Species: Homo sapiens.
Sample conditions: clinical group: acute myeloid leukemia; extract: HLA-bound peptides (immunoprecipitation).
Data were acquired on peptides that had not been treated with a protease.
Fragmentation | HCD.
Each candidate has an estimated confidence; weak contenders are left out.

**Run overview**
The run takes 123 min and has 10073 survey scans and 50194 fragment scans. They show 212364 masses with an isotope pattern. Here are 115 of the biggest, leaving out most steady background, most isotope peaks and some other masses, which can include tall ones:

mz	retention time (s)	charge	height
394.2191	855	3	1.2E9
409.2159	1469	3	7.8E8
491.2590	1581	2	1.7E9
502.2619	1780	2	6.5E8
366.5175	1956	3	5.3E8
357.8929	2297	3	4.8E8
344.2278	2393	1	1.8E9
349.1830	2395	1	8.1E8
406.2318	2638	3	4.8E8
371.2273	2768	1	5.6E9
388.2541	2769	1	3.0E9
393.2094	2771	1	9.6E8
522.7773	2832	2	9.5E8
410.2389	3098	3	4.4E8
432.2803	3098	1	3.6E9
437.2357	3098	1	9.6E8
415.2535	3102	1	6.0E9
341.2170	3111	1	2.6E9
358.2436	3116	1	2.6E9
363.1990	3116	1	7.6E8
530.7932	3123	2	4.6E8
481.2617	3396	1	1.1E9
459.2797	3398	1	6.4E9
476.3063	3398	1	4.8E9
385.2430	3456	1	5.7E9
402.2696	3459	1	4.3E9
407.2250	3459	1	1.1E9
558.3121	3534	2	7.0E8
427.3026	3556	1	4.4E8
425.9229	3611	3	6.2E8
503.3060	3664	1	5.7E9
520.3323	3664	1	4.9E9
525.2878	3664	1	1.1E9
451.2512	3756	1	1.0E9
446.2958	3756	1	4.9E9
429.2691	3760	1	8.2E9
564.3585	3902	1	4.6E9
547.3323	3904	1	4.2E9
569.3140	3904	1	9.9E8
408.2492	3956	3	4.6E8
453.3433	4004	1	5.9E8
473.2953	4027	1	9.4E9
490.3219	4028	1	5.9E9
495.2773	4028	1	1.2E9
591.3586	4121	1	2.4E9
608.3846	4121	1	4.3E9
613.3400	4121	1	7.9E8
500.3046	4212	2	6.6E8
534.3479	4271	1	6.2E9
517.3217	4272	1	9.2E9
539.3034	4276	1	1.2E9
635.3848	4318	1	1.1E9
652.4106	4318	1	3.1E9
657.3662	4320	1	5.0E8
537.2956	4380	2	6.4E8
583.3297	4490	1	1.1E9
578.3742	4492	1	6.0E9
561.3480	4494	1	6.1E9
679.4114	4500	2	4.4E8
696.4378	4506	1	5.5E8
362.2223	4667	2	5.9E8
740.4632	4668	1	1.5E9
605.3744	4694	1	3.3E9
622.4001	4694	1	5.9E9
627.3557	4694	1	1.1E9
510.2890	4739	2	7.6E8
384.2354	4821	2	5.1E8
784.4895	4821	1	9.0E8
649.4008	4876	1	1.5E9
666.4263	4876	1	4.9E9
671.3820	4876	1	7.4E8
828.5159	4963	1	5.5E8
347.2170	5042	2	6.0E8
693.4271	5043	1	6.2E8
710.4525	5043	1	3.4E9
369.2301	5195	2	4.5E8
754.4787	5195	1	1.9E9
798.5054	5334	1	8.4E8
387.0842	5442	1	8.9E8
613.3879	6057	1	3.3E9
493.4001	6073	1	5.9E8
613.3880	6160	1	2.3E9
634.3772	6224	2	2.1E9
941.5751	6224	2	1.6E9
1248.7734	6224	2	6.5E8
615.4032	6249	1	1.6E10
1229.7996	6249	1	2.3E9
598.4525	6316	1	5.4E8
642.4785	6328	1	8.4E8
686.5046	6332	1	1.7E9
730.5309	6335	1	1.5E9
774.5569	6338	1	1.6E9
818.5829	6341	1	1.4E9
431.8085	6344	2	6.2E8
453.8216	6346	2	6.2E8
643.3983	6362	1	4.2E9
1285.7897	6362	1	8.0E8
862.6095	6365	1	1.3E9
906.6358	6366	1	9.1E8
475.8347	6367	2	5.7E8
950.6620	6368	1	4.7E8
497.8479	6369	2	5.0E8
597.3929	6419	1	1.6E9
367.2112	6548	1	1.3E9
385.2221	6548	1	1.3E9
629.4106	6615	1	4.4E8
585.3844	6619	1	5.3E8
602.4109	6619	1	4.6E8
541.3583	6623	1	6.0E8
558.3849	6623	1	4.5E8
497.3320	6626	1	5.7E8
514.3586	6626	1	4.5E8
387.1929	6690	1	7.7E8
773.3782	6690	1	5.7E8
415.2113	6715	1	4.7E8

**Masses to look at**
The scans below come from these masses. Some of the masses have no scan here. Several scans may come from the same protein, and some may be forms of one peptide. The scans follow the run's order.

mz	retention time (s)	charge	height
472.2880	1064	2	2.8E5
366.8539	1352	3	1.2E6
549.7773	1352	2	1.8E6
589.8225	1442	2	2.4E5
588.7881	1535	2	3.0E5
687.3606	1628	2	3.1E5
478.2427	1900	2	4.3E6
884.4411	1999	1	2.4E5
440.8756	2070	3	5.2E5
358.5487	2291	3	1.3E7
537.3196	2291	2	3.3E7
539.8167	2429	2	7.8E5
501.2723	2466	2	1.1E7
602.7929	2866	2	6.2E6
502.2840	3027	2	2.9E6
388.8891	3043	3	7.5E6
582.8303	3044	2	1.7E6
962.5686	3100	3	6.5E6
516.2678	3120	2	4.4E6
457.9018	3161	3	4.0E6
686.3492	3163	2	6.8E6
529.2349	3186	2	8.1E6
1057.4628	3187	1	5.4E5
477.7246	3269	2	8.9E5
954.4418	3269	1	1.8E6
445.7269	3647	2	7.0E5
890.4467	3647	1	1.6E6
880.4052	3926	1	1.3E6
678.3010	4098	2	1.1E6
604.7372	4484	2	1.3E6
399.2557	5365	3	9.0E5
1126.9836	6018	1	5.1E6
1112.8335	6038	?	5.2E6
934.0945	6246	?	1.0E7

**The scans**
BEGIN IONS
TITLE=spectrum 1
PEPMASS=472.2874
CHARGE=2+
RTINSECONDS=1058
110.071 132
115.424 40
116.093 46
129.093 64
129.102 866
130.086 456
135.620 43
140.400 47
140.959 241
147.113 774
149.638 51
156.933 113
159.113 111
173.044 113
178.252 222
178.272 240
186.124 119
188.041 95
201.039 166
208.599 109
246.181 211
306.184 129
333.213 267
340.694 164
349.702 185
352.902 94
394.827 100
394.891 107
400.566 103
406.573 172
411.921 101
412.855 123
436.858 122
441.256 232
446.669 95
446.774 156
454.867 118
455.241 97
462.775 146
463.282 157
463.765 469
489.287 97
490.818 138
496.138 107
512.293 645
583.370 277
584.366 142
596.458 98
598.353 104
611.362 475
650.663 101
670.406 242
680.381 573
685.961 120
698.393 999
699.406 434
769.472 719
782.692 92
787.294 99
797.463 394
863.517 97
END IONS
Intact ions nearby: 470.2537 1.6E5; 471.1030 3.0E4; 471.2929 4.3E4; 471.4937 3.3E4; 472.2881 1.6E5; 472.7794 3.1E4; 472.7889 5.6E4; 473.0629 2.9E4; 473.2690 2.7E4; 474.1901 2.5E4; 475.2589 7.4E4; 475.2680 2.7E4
Matched peaks:
129.102 y1-H2O
130.086 y1-NH3
147.113 y1
246.181 y2
306.184 b6^2
333.213 y3
340.694 b7-H2O^2
349.702 b7^2
441.256 b4
463.282 precursor-H2O^2
512.293 b5
583.370 a6
611.362 b6
680.381 b7-H2O
698.393 b7
769.472 a8
797.463 b8
What it could be:
#1 RVANAVSVK, high

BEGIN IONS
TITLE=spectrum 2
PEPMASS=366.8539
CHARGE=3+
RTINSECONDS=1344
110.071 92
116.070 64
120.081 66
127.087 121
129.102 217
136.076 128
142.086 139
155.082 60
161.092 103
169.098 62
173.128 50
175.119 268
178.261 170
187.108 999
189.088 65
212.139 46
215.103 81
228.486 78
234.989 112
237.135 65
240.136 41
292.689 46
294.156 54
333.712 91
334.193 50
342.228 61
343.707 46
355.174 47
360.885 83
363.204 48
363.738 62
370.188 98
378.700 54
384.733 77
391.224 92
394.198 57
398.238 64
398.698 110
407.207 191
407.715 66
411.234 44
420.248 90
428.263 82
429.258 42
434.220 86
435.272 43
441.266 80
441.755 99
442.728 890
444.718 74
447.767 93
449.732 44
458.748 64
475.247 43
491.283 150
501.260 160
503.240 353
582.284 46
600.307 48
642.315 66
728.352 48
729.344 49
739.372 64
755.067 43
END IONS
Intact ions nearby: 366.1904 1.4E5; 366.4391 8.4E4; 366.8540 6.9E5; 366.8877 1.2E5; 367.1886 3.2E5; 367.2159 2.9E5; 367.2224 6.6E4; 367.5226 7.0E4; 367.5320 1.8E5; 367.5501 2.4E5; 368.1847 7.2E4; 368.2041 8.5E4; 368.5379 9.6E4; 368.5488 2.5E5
Matched peaks:
127.087 internal GP-CO
155.082 internal GP
175.119 y1
187.108 a2
215.103 b2
370.188 y6-NH3^2
378.700 y6^2
407.207 y7^2
434.220 y8-NH3^2
442.728 y8^2
503.240 y4
582.284 internal PRPCQ
642.315 y5-NH3
739.372 y6-NH3
What it could be:
#1 DVAGPRPCQR, high

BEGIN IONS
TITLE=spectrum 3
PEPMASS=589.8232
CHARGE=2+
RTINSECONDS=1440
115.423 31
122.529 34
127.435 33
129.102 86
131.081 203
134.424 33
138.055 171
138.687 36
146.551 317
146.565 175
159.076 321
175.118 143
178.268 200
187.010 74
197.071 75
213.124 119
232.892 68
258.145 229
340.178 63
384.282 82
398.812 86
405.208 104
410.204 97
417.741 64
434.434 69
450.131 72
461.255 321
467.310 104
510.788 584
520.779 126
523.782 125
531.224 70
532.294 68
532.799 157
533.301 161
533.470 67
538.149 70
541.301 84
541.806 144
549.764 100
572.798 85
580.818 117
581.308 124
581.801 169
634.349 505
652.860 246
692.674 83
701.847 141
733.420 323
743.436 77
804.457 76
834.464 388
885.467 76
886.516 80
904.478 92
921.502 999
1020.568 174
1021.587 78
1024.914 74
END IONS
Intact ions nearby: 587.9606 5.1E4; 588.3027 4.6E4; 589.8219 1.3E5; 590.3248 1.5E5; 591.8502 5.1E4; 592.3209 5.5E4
Matched peaks:
131.081 a2
159.076 b2
175.118 y1
258.145 b3
405.208 y3
417.741 y7^2
461.255 y8^2
510.788 y9^2
533.301 y4
580.818 precursor-H2O^2
581.308 precursor-NH3^2
634.349 y5
733.420 y6
834.464 y7
904.478 y8-NH3
921.502 y8
1020.568 y9
What it could be:
#1 SAVSTVTKTER, high

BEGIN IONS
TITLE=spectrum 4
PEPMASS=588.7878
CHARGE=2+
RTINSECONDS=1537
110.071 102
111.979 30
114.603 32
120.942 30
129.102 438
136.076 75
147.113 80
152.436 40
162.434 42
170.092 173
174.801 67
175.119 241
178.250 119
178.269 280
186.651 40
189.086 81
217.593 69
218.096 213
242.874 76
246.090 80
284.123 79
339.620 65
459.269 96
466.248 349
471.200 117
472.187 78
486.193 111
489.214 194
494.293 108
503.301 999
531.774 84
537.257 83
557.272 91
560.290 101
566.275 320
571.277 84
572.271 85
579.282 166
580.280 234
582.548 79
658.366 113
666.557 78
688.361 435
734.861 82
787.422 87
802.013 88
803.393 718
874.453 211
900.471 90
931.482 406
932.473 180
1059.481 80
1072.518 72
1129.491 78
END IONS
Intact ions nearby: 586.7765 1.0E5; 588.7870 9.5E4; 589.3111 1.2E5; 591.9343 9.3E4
Matched peaks:
175.119 y1
218.096 a2
246.090 b2
466.248 y8^2
471.200 b4-H2O
472.187 b4-NH3
489.214 b4
531.774 y9^2
571.277 y5-H2O
572.271 y5-NH3
580.280 precursor-NH3^2
688.361 y6
803.393 y7
931.482 y8
What it could be:
#1 NMKDVPSTER, high

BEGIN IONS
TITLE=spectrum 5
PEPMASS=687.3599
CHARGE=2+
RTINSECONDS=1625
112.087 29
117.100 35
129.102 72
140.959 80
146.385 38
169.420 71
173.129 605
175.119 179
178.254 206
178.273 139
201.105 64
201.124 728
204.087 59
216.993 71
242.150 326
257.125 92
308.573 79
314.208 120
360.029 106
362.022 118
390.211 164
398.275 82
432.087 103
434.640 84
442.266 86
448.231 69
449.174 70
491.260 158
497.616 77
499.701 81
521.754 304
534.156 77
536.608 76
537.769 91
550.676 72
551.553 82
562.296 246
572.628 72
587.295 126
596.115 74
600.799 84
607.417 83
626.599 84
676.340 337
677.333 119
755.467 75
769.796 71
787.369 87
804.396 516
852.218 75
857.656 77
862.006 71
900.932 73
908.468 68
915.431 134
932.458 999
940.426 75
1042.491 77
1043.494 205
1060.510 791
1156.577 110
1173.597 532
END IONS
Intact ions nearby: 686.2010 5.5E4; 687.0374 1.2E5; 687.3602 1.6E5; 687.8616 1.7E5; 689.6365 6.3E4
Matched peaks:
112.087 immonium R-NH3
173.129 a2
175.119 y1
201.124 b2
242.150 internal IQ
257.125 internal QQ
314.208 b3
390.211 y3
442.266 b4
491.260 y4
521.754 y9-H2O^2
562.296 y5
587.295 y10^2
676.340 y6
787.369 y7-NH3
804.396 y7
915.431 y8-NH3
932.458 y8
1042.491 y9-H2O
1043.494 y9-NH3
1060.510 y9
1156.577 y10-NH3
1173.597 y10
What it could be:
#1 TVIQQQNATSQR, high

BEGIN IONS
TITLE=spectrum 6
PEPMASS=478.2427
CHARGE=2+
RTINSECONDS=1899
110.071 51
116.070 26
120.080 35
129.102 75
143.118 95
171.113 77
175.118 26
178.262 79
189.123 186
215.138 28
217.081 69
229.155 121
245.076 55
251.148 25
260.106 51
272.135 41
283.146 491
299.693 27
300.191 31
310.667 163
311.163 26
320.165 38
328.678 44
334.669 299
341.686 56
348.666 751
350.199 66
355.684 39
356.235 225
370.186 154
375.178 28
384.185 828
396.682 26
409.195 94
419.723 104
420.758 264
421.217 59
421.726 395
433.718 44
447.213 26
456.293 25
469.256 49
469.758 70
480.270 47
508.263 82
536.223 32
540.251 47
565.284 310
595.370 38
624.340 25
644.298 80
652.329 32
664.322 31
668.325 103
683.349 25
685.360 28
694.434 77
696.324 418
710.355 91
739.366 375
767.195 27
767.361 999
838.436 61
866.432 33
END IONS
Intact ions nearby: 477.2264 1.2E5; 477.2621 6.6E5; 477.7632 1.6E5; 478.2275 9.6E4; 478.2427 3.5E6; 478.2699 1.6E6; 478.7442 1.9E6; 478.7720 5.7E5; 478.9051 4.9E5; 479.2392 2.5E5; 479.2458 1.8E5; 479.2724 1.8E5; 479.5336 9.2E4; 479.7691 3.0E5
Matched peaks:
110.071 immonium H
171.113 y2-H2O
189.123 y2
260.106 internal GMA
272.135 b2
283.146 b5^2
348.666 b6^2
375.178 b7-H2O^2
384.185 b7^2
409.195 b3
433.718 b8^2
480.270 a4
508.263 b4
565.284 b5
668.325 a6
696.324 b6
739.366 a7
767.361 b7
838.436 a8
866.432 b8
What it could be:
#1 DRHVGMAVA, high

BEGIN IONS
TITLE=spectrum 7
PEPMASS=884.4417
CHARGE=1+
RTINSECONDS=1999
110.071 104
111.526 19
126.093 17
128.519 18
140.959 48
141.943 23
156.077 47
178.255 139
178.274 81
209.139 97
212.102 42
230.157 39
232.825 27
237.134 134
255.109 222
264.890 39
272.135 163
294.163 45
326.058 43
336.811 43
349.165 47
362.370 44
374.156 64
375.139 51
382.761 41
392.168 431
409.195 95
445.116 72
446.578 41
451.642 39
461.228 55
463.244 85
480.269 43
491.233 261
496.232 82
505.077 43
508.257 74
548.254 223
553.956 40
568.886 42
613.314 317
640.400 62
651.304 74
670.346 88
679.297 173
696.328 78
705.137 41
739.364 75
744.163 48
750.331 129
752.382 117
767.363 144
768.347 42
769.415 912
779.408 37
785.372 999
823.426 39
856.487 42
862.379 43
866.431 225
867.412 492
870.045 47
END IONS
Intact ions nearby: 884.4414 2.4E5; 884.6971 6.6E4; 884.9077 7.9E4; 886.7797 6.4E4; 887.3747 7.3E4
Relative to scan 6, this peptide measures about 71.04 Da lighter. Shared peaks include scan 6's b2, b3, b6 and b7.
Matched peaks:
110.071 immonium H
209.139 internal HV-CO
237.134 internal HV
272.135 b2
409.195 b3
491.233 b4-NH3
548.254 b5-NH3
613.314 y6
679.297 b6-NH3
696.328 b6
739.364 a7
750.331 b7-NH3
752.382 y7-NH3
767.363 b7
769.415 y7
866.431 precursor-H2O
867.412 precursor-NH3
What it could be:
#1 DRHVGMAV, high

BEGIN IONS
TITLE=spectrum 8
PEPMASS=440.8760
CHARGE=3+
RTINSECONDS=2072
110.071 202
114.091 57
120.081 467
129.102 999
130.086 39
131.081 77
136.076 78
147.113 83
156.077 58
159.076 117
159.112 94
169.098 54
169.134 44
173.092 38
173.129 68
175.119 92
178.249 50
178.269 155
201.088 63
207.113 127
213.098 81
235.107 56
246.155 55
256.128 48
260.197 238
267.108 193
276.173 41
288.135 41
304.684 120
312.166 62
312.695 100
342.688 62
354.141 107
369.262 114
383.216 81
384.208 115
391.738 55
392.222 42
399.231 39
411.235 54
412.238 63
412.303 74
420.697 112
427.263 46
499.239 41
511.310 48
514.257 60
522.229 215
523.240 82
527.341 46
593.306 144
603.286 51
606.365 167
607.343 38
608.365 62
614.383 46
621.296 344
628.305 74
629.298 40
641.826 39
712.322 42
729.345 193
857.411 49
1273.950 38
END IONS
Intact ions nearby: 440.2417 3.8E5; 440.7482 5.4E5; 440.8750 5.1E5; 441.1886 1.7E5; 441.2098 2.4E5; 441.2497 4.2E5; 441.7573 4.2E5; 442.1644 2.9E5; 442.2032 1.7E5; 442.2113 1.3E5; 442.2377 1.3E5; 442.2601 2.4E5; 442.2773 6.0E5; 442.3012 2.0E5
Matched peaks:
110.071 immonium H
120.081 immonium F
131.081 a2
159.076 b2
175.119 y1
246.155 y2
288.135 b3-H2O
383.216 y3
420.697 y7-NH3^2
499.239 y9-H2O^2
514.257 y4
628.305 y5
712.322 y6-NH3
729.345 y6
857.411 y7
What it could be:
#1 ASFSAQTNMHAR, high

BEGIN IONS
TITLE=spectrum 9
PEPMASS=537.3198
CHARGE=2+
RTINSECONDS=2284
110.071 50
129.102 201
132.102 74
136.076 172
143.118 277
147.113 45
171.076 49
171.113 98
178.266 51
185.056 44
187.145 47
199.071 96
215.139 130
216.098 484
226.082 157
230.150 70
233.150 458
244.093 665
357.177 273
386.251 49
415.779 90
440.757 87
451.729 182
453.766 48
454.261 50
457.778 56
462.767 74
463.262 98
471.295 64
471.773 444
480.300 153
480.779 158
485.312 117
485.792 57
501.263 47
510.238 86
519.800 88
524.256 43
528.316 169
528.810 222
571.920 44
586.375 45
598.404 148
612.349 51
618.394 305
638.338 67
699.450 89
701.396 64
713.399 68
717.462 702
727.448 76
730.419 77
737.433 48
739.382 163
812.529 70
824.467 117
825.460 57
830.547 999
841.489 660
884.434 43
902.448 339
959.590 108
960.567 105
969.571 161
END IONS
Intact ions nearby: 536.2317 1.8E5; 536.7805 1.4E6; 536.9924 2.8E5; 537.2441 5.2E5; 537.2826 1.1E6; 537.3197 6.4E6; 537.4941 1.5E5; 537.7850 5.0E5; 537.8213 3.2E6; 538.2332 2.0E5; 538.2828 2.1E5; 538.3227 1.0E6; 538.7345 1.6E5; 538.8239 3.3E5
Matched peaks:
132.102 y1
215.139 y2-H2O
216.098 a2
226.082 b2-H2O
230.150 internal TK
233.150 y2
244.093 b2
357.177 b3
386.251 internal RTK
415.779 y7^2
462.767 b8-H2O^2
463.262 b8-NH3^2
471.295 y8-H2O^2
471.773 b8^2
480.300 y8^2
528.316 precursor-H2O^2
528.810 precursor-NH3^2
612.349 b5
618.394 y5
699.450 y6-H2O
713.399 b6
717.462 y6
812.529 y7-H2O
824.467 b7-NH3
830.547 y7
841.489 b7
959.590 y8
What it could be:
#1 NELVRTKTL, high
Further peaks fit a co-eluting peptide: AVYTKMMTK, charge 2, m/z 536.78; its peaks: y1 147.113, b2 171.113, y4 510.238, y5 638.338, y6 739.382, y7 902.448

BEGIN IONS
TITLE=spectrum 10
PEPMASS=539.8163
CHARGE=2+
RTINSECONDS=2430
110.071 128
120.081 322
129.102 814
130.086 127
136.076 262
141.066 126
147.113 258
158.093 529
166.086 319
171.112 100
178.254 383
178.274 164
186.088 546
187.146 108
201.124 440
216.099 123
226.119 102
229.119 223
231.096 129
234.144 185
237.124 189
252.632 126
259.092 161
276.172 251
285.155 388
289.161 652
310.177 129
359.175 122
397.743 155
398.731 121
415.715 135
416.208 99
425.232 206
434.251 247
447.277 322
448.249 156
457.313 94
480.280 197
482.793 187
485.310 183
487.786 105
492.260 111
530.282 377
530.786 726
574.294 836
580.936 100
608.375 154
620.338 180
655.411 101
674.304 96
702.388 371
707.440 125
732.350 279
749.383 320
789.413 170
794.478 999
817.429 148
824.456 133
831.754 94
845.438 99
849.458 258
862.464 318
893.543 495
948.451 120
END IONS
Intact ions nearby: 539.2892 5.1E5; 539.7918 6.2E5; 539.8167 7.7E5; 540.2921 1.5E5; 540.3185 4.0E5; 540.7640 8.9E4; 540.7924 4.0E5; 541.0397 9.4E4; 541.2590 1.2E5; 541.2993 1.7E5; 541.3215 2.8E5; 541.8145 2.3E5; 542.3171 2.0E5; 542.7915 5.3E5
Matched peaks:
129.102 y1-H2O
130.086 y1-NH3
136.076 immonium Y
147.113 y1
158.093 a2
186.088 b2
285.155 b3
310.177 y2
397.743 y7^2
447.277 y8^2
480.280 y4
482.793 y9^2
608.375 y5
707.440 y6
794.478 y7
893.543 y8
What it could be:
#1 NAVSVKGIYK, high

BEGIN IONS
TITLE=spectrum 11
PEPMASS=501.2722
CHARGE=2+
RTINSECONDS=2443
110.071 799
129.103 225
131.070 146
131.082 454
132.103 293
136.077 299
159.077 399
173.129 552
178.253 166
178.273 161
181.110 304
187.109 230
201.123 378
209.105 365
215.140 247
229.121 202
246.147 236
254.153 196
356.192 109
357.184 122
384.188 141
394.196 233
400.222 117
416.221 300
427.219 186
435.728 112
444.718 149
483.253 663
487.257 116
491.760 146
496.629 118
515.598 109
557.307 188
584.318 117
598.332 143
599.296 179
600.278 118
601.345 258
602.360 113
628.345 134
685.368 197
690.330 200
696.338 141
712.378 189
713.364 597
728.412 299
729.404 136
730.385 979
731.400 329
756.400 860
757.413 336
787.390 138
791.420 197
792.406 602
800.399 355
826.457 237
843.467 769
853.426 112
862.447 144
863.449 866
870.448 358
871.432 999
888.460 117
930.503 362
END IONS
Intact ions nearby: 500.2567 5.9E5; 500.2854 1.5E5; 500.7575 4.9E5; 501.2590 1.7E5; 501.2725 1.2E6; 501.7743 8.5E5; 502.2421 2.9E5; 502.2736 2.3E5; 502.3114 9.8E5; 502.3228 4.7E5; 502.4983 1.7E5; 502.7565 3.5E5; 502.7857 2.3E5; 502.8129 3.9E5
Matched peaks:
131.082 a2
132.103 y1
159.077 b2
229.121 y2-NH3
246.147 y2
254.153 b3-H2O
356.192 y3-H2O
357.184 y3-NH3
427.219 b8-NH3^2
435.728 b8^2
557.307 b5
584.318 y5-NH3
601.345 y5
628.345 b6
712.378 y6-H2O
713.364 y6-NH3
728.412 a7
730.385 y6
756.400 b7
843.467 y7
853.426 b8-NH3
870.448 b8
930.503 y8
What it could be:
#1 ASLERAQNL, high

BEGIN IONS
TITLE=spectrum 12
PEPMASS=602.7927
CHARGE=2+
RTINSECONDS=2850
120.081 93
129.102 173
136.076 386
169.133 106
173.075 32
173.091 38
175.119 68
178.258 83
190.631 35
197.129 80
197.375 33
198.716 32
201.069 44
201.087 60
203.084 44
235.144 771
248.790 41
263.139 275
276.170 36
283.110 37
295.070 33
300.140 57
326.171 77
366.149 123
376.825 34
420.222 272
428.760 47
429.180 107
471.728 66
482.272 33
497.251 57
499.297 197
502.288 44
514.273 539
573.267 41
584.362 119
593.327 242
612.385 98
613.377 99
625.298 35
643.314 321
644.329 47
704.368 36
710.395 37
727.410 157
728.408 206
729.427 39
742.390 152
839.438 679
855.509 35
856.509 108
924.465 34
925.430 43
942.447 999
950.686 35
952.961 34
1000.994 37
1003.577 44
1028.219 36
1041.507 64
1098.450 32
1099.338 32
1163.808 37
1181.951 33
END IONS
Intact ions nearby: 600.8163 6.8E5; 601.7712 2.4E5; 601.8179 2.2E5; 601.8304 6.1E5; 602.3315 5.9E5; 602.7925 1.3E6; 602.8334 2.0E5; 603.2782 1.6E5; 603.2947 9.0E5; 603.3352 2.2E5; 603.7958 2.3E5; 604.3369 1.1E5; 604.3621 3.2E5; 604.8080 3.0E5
Matched peaks:
136.076 immonium Y
169.133 internal PV-CO
173.075 internal CP-CO
175.119 y1
197.129 internal PV
201.069 internal CP
203.084 internal VC
235.144 a2
263.139 b2
300.140 internal VCP
326.171 internal PVE
366.149 b3
420.222 y7^2
429.180 internal CPVE
471.728 y8^2
497.251 y4-NH3
514.273 y4
643.314 y5
742.390 y6
839.438 y7
942.447 y8
1041.507 y9
What it could be:
#1 YVCPVEPQNR, high

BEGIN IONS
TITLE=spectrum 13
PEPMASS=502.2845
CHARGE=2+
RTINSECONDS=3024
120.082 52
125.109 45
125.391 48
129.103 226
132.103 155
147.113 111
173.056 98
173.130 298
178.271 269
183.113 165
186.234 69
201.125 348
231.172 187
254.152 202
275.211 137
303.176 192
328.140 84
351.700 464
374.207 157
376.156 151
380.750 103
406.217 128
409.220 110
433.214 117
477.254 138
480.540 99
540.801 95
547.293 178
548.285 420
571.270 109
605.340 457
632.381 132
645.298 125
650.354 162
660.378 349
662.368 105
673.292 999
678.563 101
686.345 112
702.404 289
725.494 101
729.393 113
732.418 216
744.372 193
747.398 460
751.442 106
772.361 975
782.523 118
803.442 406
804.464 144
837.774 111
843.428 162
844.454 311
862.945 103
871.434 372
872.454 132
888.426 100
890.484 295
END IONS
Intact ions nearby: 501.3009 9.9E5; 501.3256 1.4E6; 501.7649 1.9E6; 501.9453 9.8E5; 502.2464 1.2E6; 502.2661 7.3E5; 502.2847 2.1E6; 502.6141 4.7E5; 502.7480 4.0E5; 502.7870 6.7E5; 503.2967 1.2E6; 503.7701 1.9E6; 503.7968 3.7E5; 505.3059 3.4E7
Matched peaks:
129.103 y1-H2O
147.113 y1
173.130 a2
183.113 b2-H2O
201.125 b2
254.152 b3-H2O
406.217 y3
477.254 y4
548.285 y5
729.393 b8
732.418 y7
803.442 y8
872.454 y9-H2O
890.484 y9
What it could be:
#1 LSAAIAAMQK, high

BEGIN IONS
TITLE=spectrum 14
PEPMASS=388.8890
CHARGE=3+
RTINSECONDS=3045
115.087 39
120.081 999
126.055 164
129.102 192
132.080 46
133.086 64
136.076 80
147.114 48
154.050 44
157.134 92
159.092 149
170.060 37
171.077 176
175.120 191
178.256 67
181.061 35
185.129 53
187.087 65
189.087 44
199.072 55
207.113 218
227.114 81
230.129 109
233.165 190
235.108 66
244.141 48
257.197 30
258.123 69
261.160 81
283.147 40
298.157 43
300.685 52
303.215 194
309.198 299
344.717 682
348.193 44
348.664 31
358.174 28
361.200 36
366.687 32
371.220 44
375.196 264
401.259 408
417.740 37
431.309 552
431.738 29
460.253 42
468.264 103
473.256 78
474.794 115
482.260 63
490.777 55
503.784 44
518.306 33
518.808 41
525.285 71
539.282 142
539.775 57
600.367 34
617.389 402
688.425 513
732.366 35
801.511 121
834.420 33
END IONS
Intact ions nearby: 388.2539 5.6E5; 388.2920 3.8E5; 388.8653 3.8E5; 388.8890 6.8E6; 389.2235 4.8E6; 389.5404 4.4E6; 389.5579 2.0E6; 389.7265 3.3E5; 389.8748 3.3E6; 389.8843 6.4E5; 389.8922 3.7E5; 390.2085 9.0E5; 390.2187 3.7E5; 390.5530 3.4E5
Matched peaks:
120.081 immonium F
157.134 internal LA-CO
159.092 immonium W
175.120 y1
185.129 internal LA
189.087 a2
199.072 b2-H2O
207.113 internal SF-CO
230.129 internal AW-CO
233.165 internal FL-CO
235.108 internal SF
257.197 internal KK
258.123 internal AW
261.160 internal FL
300.685 y4-NH3^2
303.215 y2
309.198 y4^2
344.717 y5^2
348.193 internal SFL
401.259 y6^2
431.309 y3
474.794 y7^2
518.306 y8^2
518.808 y8^2+i
600.367 y4-NH3
617.389 y4
688.425 y5
801.511 y6
What it could be:
#1 ESFLAWKKR, high

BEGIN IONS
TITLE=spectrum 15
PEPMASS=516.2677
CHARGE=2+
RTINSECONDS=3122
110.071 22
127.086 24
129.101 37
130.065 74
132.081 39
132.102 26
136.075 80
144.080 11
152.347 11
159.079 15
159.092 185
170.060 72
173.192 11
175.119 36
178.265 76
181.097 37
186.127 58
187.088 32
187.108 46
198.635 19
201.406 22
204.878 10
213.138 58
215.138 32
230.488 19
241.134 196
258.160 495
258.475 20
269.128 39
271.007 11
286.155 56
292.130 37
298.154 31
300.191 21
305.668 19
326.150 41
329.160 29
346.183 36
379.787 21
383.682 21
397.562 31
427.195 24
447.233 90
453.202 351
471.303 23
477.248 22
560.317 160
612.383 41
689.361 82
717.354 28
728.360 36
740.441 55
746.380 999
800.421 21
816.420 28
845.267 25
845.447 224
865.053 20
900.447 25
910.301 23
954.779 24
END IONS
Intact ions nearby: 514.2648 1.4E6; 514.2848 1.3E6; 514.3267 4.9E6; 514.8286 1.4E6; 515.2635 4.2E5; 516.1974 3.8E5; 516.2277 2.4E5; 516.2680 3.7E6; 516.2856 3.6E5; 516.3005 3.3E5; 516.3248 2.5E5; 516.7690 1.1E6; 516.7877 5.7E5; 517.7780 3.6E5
Matched peaks:
159.092 immonium W
175.119 y1
215.138 internal LT
258.160 a2
286.155 b2
329.160 y3-NH3
346.183 y3
447.233 y4
560.317 y5
689.361 y6
728.360 y7-H2O
746.380 y7
845.447 y8
What it could be:
#1 WVGELTNGR, high

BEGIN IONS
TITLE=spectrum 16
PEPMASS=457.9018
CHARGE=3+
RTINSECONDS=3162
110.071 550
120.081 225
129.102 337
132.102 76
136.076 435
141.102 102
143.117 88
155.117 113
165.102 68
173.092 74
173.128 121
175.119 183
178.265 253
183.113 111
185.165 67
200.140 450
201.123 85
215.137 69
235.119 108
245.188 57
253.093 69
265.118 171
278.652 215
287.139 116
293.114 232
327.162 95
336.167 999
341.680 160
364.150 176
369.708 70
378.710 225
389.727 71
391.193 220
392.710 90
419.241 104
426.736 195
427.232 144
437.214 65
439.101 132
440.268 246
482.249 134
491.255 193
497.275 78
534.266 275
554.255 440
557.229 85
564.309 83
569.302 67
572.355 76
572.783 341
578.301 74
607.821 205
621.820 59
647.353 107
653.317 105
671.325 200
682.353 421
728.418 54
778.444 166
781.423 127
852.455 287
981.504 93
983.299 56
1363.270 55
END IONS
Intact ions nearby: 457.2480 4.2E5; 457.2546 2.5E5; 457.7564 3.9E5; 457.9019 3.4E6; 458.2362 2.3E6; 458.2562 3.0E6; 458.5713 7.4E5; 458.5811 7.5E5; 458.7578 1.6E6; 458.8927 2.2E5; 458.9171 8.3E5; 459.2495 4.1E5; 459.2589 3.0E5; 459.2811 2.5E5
Matched peaks:
136.076 immonium Y
175.119 y1
200.140 a2
287.139 y2-NH3
341.680 y5^2
364.150 internal YEA
391.193 b3
426.736 y7^2
482.249 b8-H2O^2
491.255 b8^2
554.255 y4
572.783 y9^2
682.353 y5
781.423 y6
852.455 y7
981.504 b8
What it could be:
#1 NIYEAVKYSER, high

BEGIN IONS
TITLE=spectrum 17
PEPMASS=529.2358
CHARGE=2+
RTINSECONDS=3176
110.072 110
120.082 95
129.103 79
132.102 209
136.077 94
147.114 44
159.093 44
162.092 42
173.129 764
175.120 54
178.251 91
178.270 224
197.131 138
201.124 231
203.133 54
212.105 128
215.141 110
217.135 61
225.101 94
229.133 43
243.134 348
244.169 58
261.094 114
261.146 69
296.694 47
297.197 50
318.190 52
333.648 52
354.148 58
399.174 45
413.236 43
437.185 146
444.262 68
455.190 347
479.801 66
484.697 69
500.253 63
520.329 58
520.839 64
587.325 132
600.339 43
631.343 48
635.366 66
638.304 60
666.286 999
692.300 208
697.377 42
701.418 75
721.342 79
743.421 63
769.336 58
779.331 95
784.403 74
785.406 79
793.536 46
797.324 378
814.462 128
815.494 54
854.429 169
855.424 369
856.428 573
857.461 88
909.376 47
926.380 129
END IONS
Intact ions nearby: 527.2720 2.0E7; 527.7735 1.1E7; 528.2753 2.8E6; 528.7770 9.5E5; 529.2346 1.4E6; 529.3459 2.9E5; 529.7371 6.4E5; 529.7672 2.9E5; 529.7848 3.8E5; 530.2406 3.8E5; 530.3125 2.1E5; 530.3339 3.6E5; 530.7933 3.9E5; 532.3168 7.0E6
Matched peaks:
110.072 immonium H
132.102 y1
225.101 b2
243.134 y2-H2O
261.146 y2
333.648 b6^2
354.148 b3
399.174 b7^2
437.185 b4-H2O
455.190 b4
666.286 b6
769.336 a7
779.331 b7-H2O
797.324 b7
926.380 b8
What it could be:
#1 HSETPNMEL, high

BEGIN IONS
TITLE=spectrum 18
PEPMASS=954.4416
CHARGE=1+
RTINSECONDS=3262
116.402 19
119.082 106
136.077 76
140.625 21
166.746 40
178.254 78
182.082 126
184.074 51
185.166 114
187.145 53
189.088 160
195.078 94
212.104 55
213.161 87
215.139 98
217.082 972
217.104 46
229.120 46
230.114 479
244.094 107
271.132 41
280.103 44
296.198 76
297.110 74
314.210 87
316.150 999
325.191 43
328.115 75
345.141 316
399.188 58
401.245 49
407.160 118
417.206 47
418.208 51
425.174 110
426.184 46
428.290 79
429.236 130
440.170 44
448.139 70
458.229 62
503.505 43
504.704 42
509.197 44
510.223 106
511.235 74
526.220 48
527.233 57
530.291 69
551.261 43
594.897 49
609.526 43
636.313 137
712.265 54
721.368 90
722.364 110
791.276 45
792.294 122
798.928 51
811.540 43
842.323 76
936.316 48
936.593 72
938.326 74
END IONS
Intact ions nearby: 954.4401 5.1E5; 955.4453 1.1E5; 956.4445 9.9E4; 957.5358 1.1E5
Matched peaks:
136.077 immonium Y
182.082 y1
185.166 internal VI-CO
187.145 internal IT-CO
189.088 a2
212.104 internal TQ-H2O
213.161 internal VI
215.139 internal IT
217.082 b2
229.120 internal EV
230.114 internal TQ
244.094 internal QD
296.198 internal VIT-H2O
297.110 y2
314.210 internal VIT
316.150 b3
345.141 internal TQD
401.245 a4
407.160 y3-H2O
425.174 y3
429.236 b4
458.229 internal ITQD
509.197 y4-NH3
526.220 y4
530.291 b5
What it could be:
#1 SEVITQDY, high

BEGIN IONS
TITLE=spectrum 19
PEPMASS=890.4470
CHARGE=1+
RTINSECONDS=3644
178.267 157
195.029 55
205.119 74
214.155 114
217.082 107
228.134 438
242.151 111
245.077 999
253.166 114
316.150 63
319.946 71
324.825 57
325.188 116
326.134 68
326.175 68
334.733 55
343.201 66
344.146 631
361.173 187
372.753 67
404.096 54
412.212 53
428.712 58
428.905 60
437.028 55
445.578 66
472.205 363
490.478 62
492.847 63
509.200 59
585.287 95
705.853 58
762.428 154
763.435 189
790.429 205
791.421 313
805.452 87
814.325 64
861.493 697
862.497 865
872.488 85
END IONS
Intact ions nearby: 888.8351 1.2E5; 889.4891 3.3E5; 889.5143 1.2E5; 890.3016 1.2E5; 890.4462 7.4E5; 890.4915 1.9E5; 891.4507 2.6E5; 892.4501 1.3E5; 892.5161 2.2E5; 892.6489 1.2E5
Matched peaks:
205.119 y2
217.082 a2
245.077 b2
316.150 a3
325.188 internal QIT-H2O
343.201 internal QIT
344.146 b3
472.205 b4
585.287 b5
What it could be:
#1 DEVQITSV, high

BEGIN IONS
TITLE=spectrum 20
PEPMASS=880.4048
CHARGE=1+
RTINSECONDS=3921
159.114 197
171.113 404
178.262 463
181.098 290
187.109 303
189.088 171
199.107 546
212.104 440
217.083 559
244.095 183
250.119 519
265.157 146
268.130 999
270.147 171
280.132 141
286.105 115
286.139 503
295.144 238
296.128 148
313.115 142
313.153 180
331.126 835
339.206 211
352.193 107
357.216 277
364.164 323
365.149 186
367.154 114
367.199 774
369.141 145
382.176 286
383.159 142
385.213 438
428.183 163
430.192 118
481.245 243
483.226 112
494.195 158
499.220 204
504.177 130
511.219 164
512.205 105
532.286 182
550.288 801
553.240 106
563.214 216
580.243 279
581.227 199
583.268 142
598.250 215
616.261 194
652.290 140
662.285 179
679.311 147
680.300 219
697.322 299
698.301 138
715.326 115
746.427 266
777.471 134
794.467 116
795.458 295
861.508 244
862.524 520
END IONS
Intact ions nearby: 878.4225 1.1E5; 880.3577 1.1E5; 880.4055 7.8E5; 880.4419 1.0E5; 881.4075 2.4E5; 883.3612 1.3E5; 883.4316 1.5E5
Matched peaks:
189.088 a2
217.083 b2
265.157 y2
268.130 internal PTS-H2O
286.139 internal PTS
295.144 internal NPT-H2O
313.153 internal NPT
331.126 b3
352.193 y3
385.213 internal PTSV
428.183 b4
511.219 b5-H2O
512.205 b5-NH3
532.286 y5-H2O
550.288 y5
598.250 b6-H2O
616.261 b6
697.322 b7-H2O
698.301 b7-NH3
715.326 b7
What it could be:
#1 SENPTSVF, high

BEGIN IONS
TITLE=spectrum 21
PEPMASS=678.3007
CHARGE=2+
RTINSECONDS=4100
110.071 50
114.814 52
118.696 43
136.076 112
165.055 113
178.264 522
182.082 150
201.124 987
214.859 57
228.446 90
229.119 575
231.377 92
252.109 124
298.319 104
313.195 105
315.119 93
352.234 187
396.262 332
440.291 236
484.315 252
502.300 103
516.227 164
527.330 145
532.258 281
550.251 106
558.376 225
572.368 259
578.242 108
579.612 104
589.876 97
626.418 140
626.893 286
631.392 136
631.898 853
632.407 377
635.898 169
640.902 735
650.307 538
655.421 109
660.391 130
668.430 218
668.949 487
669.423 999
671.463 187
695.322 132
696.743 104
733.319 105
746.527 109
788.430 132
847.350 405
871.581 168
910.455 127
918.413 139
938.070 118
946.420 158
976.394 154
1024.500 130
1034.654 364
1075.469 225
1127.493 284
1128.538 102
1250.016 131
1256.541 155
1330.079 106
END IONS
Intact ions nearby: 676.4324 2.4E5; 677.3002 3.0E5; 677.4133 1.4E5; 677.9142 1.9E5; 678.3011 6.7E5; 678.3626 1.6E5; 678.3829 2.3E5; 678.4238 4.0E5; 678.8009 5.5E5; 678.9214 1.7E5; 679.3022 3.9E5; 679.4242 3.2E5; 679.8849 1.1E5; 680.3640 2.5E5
Matched peaks:
110.071 immonium H
136.076 immonium Y
182.082 y1
201.124 a2
229.119 b2
516.227 internal TYHN
532.258 y4
695.322 y5
1075.469 b9
1127.493 y9
1256.541 y10
What it could be:
#1 VECDLTYHNVY, high

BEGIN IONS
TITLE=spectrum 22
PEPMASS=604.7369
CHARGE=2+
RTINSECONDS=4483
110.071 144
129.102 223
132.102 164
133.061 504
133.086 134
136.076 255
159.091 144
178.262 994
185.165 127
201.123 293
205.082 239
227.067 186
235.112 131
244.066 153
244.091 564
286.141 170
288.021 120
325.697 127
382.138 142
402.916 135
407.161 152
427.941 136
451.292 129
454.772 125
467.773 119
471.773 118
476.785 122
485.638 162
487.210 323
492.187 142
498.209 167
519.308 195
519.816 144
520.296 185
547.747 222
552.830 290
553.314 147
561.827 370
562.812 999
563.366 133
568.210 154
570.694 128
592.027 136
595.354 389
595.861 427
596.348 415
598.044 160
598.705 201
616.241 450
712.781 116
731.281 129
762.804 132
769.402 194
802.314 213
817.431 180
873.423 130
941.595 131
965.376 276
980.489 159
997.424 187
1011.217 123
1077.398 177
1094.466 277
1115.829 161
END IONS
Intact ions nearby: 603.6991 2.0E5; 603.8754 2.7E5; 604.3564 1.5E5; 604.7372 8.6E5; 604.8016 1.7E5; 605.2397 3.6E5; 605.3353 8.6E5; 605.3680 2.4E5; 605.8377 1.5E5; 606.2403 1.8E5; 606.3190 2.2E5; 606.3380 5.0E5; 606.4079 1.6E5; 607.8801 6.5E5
Matched peaks:
110.071 immonium H
132.102 y1
136.076 immonium Y
159.091 immonium W
227.067 b2-NH3
235.112 y2
244.091 b2
407.161 b3
616.241 y5
802.314 y6
965.376 y7
What it could be:
#1 DQYWHEDCL, high

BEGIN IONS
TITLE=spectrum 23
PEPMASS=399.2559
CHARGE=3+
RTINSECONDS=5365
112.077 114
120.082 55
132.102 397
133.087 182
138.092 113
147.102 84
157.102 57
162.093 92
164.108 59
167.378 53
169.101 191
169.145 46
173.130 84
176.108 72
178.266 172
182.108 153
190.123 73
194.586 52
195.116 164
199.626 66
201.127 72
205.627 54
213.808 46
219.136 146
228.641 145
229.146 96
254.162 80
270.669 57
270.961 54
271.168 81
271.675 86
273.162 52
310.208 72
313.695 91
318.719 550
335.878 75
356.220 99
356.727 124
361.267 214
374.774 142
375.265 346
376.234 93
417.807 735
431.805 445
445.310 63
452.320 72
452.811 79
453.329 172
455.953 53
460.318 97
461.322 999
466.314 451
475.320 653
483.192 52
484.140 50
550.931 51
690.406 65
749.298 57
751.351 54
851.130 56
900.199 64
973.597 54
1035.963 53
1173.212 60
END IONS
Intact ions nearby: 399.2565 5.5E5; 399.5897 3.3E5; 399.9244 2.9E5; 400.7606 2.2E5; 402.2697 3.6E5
Matched peaks: no assignments
What it could be: no reliable match

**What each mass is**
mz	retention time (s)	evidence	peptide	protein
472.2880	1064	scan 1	RVANAVSVK	CASP9
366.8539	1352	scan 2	DVAGPRPCQR	SMTN
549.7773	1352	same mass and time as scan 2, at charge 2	DVAGPRPCQR	SMTN
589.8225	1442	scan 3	SAVSTVTKTER	SMTN
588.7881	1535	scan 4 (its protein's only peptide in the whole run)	NMKDVPSTER	UBTF (rests on one peptide)
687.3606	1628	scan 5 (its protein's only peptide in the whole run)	TVIQQQNATSQR	NFATC2 (rests on one peptide)
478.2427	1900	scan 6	DRHVGMAVA	PSMA3
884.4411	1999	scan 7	DRHVGMAV	PSMA3
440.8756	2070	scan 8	ASFSAQTNMHAR	ARHGAP30
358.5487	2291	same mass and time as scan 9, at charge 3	NELVRTKTL	RPS8
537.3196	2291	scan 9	NELVRTKTL	RPS8
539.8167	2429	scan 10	NAVSVKGIYK	CASP9
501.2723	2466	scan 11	ASLERAQNL	SAE1
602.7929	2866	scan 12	YVCPVEPQNR	PSAT1
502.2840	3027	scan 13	LSAAIAAMQK	MMP14
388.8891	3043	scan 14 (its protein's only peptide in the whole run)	ESFLAWKKR	ZC3H15 (rests on one peptide)
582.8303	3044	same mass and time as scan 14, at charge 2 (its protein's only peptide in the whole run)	ESFLAWKKR	ZC3H15 (rests on one peptide)
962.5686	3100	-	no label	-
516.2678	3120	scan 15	WVGELTNGR	PSMA3
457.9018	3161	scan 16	NIYEAVKYSER	ELP3
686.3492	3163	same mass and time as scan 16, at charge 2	NIYEAVKYSER	ELP3
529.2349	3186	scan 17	HSETPNMEL	S100PBP
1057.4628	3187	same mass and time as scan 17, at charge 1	HSETPNMEL	S100PBP
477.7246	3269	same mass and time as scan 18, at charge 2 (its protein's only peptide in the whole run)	SEVITQDY	NCOR2 (rests on one peptide)
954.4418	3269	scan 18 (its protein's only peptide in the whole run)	SEVITQDY	NCOR2 (rests on one peptide)
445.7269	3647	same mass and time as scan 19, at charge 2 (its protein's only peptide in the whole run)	DEVQITSV	RCOR2 (rests on one peptide)
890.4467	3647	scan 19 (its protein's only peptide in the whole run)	DEVQITSV	RCOR2 (rests on one peptide)
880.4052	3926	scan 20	SENPTSVF	S100PBP
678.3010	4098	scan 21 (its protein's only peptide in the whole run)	VECDLTYHNVY	UBE3A (rests on one peptide)
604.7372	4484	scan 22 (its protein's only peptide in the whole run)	DQYWHEDCL	LMO2 (rests on one peptide)
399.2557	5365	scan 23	no label	-
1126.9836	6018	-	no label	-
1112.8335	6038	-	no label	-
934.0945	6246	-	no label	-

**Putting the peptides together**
- Scans 1 and 10: 2 peptides of Caspase-9 (CASP9, P55211). These scans cover residues 386-398 of its 416 residues.
- Scans 2 and 3: 2 peptides of Smoothelin (SMTN, P53814). These scans cover residues 289-298 and 661-671 of its 917 residues.
- Scans 6, 7 and 15: 3 peptides of Proteasome subunit alpha type-3 (PSMA3, P25788). These scans cover residues 71-79 and 216-224 of its 255 residues.
- Scans 17 and 20: 2 peptides of S100P-binding protein (S100PBP, Q96BU1). These scans cover residues 231-238 and 244-252 of its 408 residues.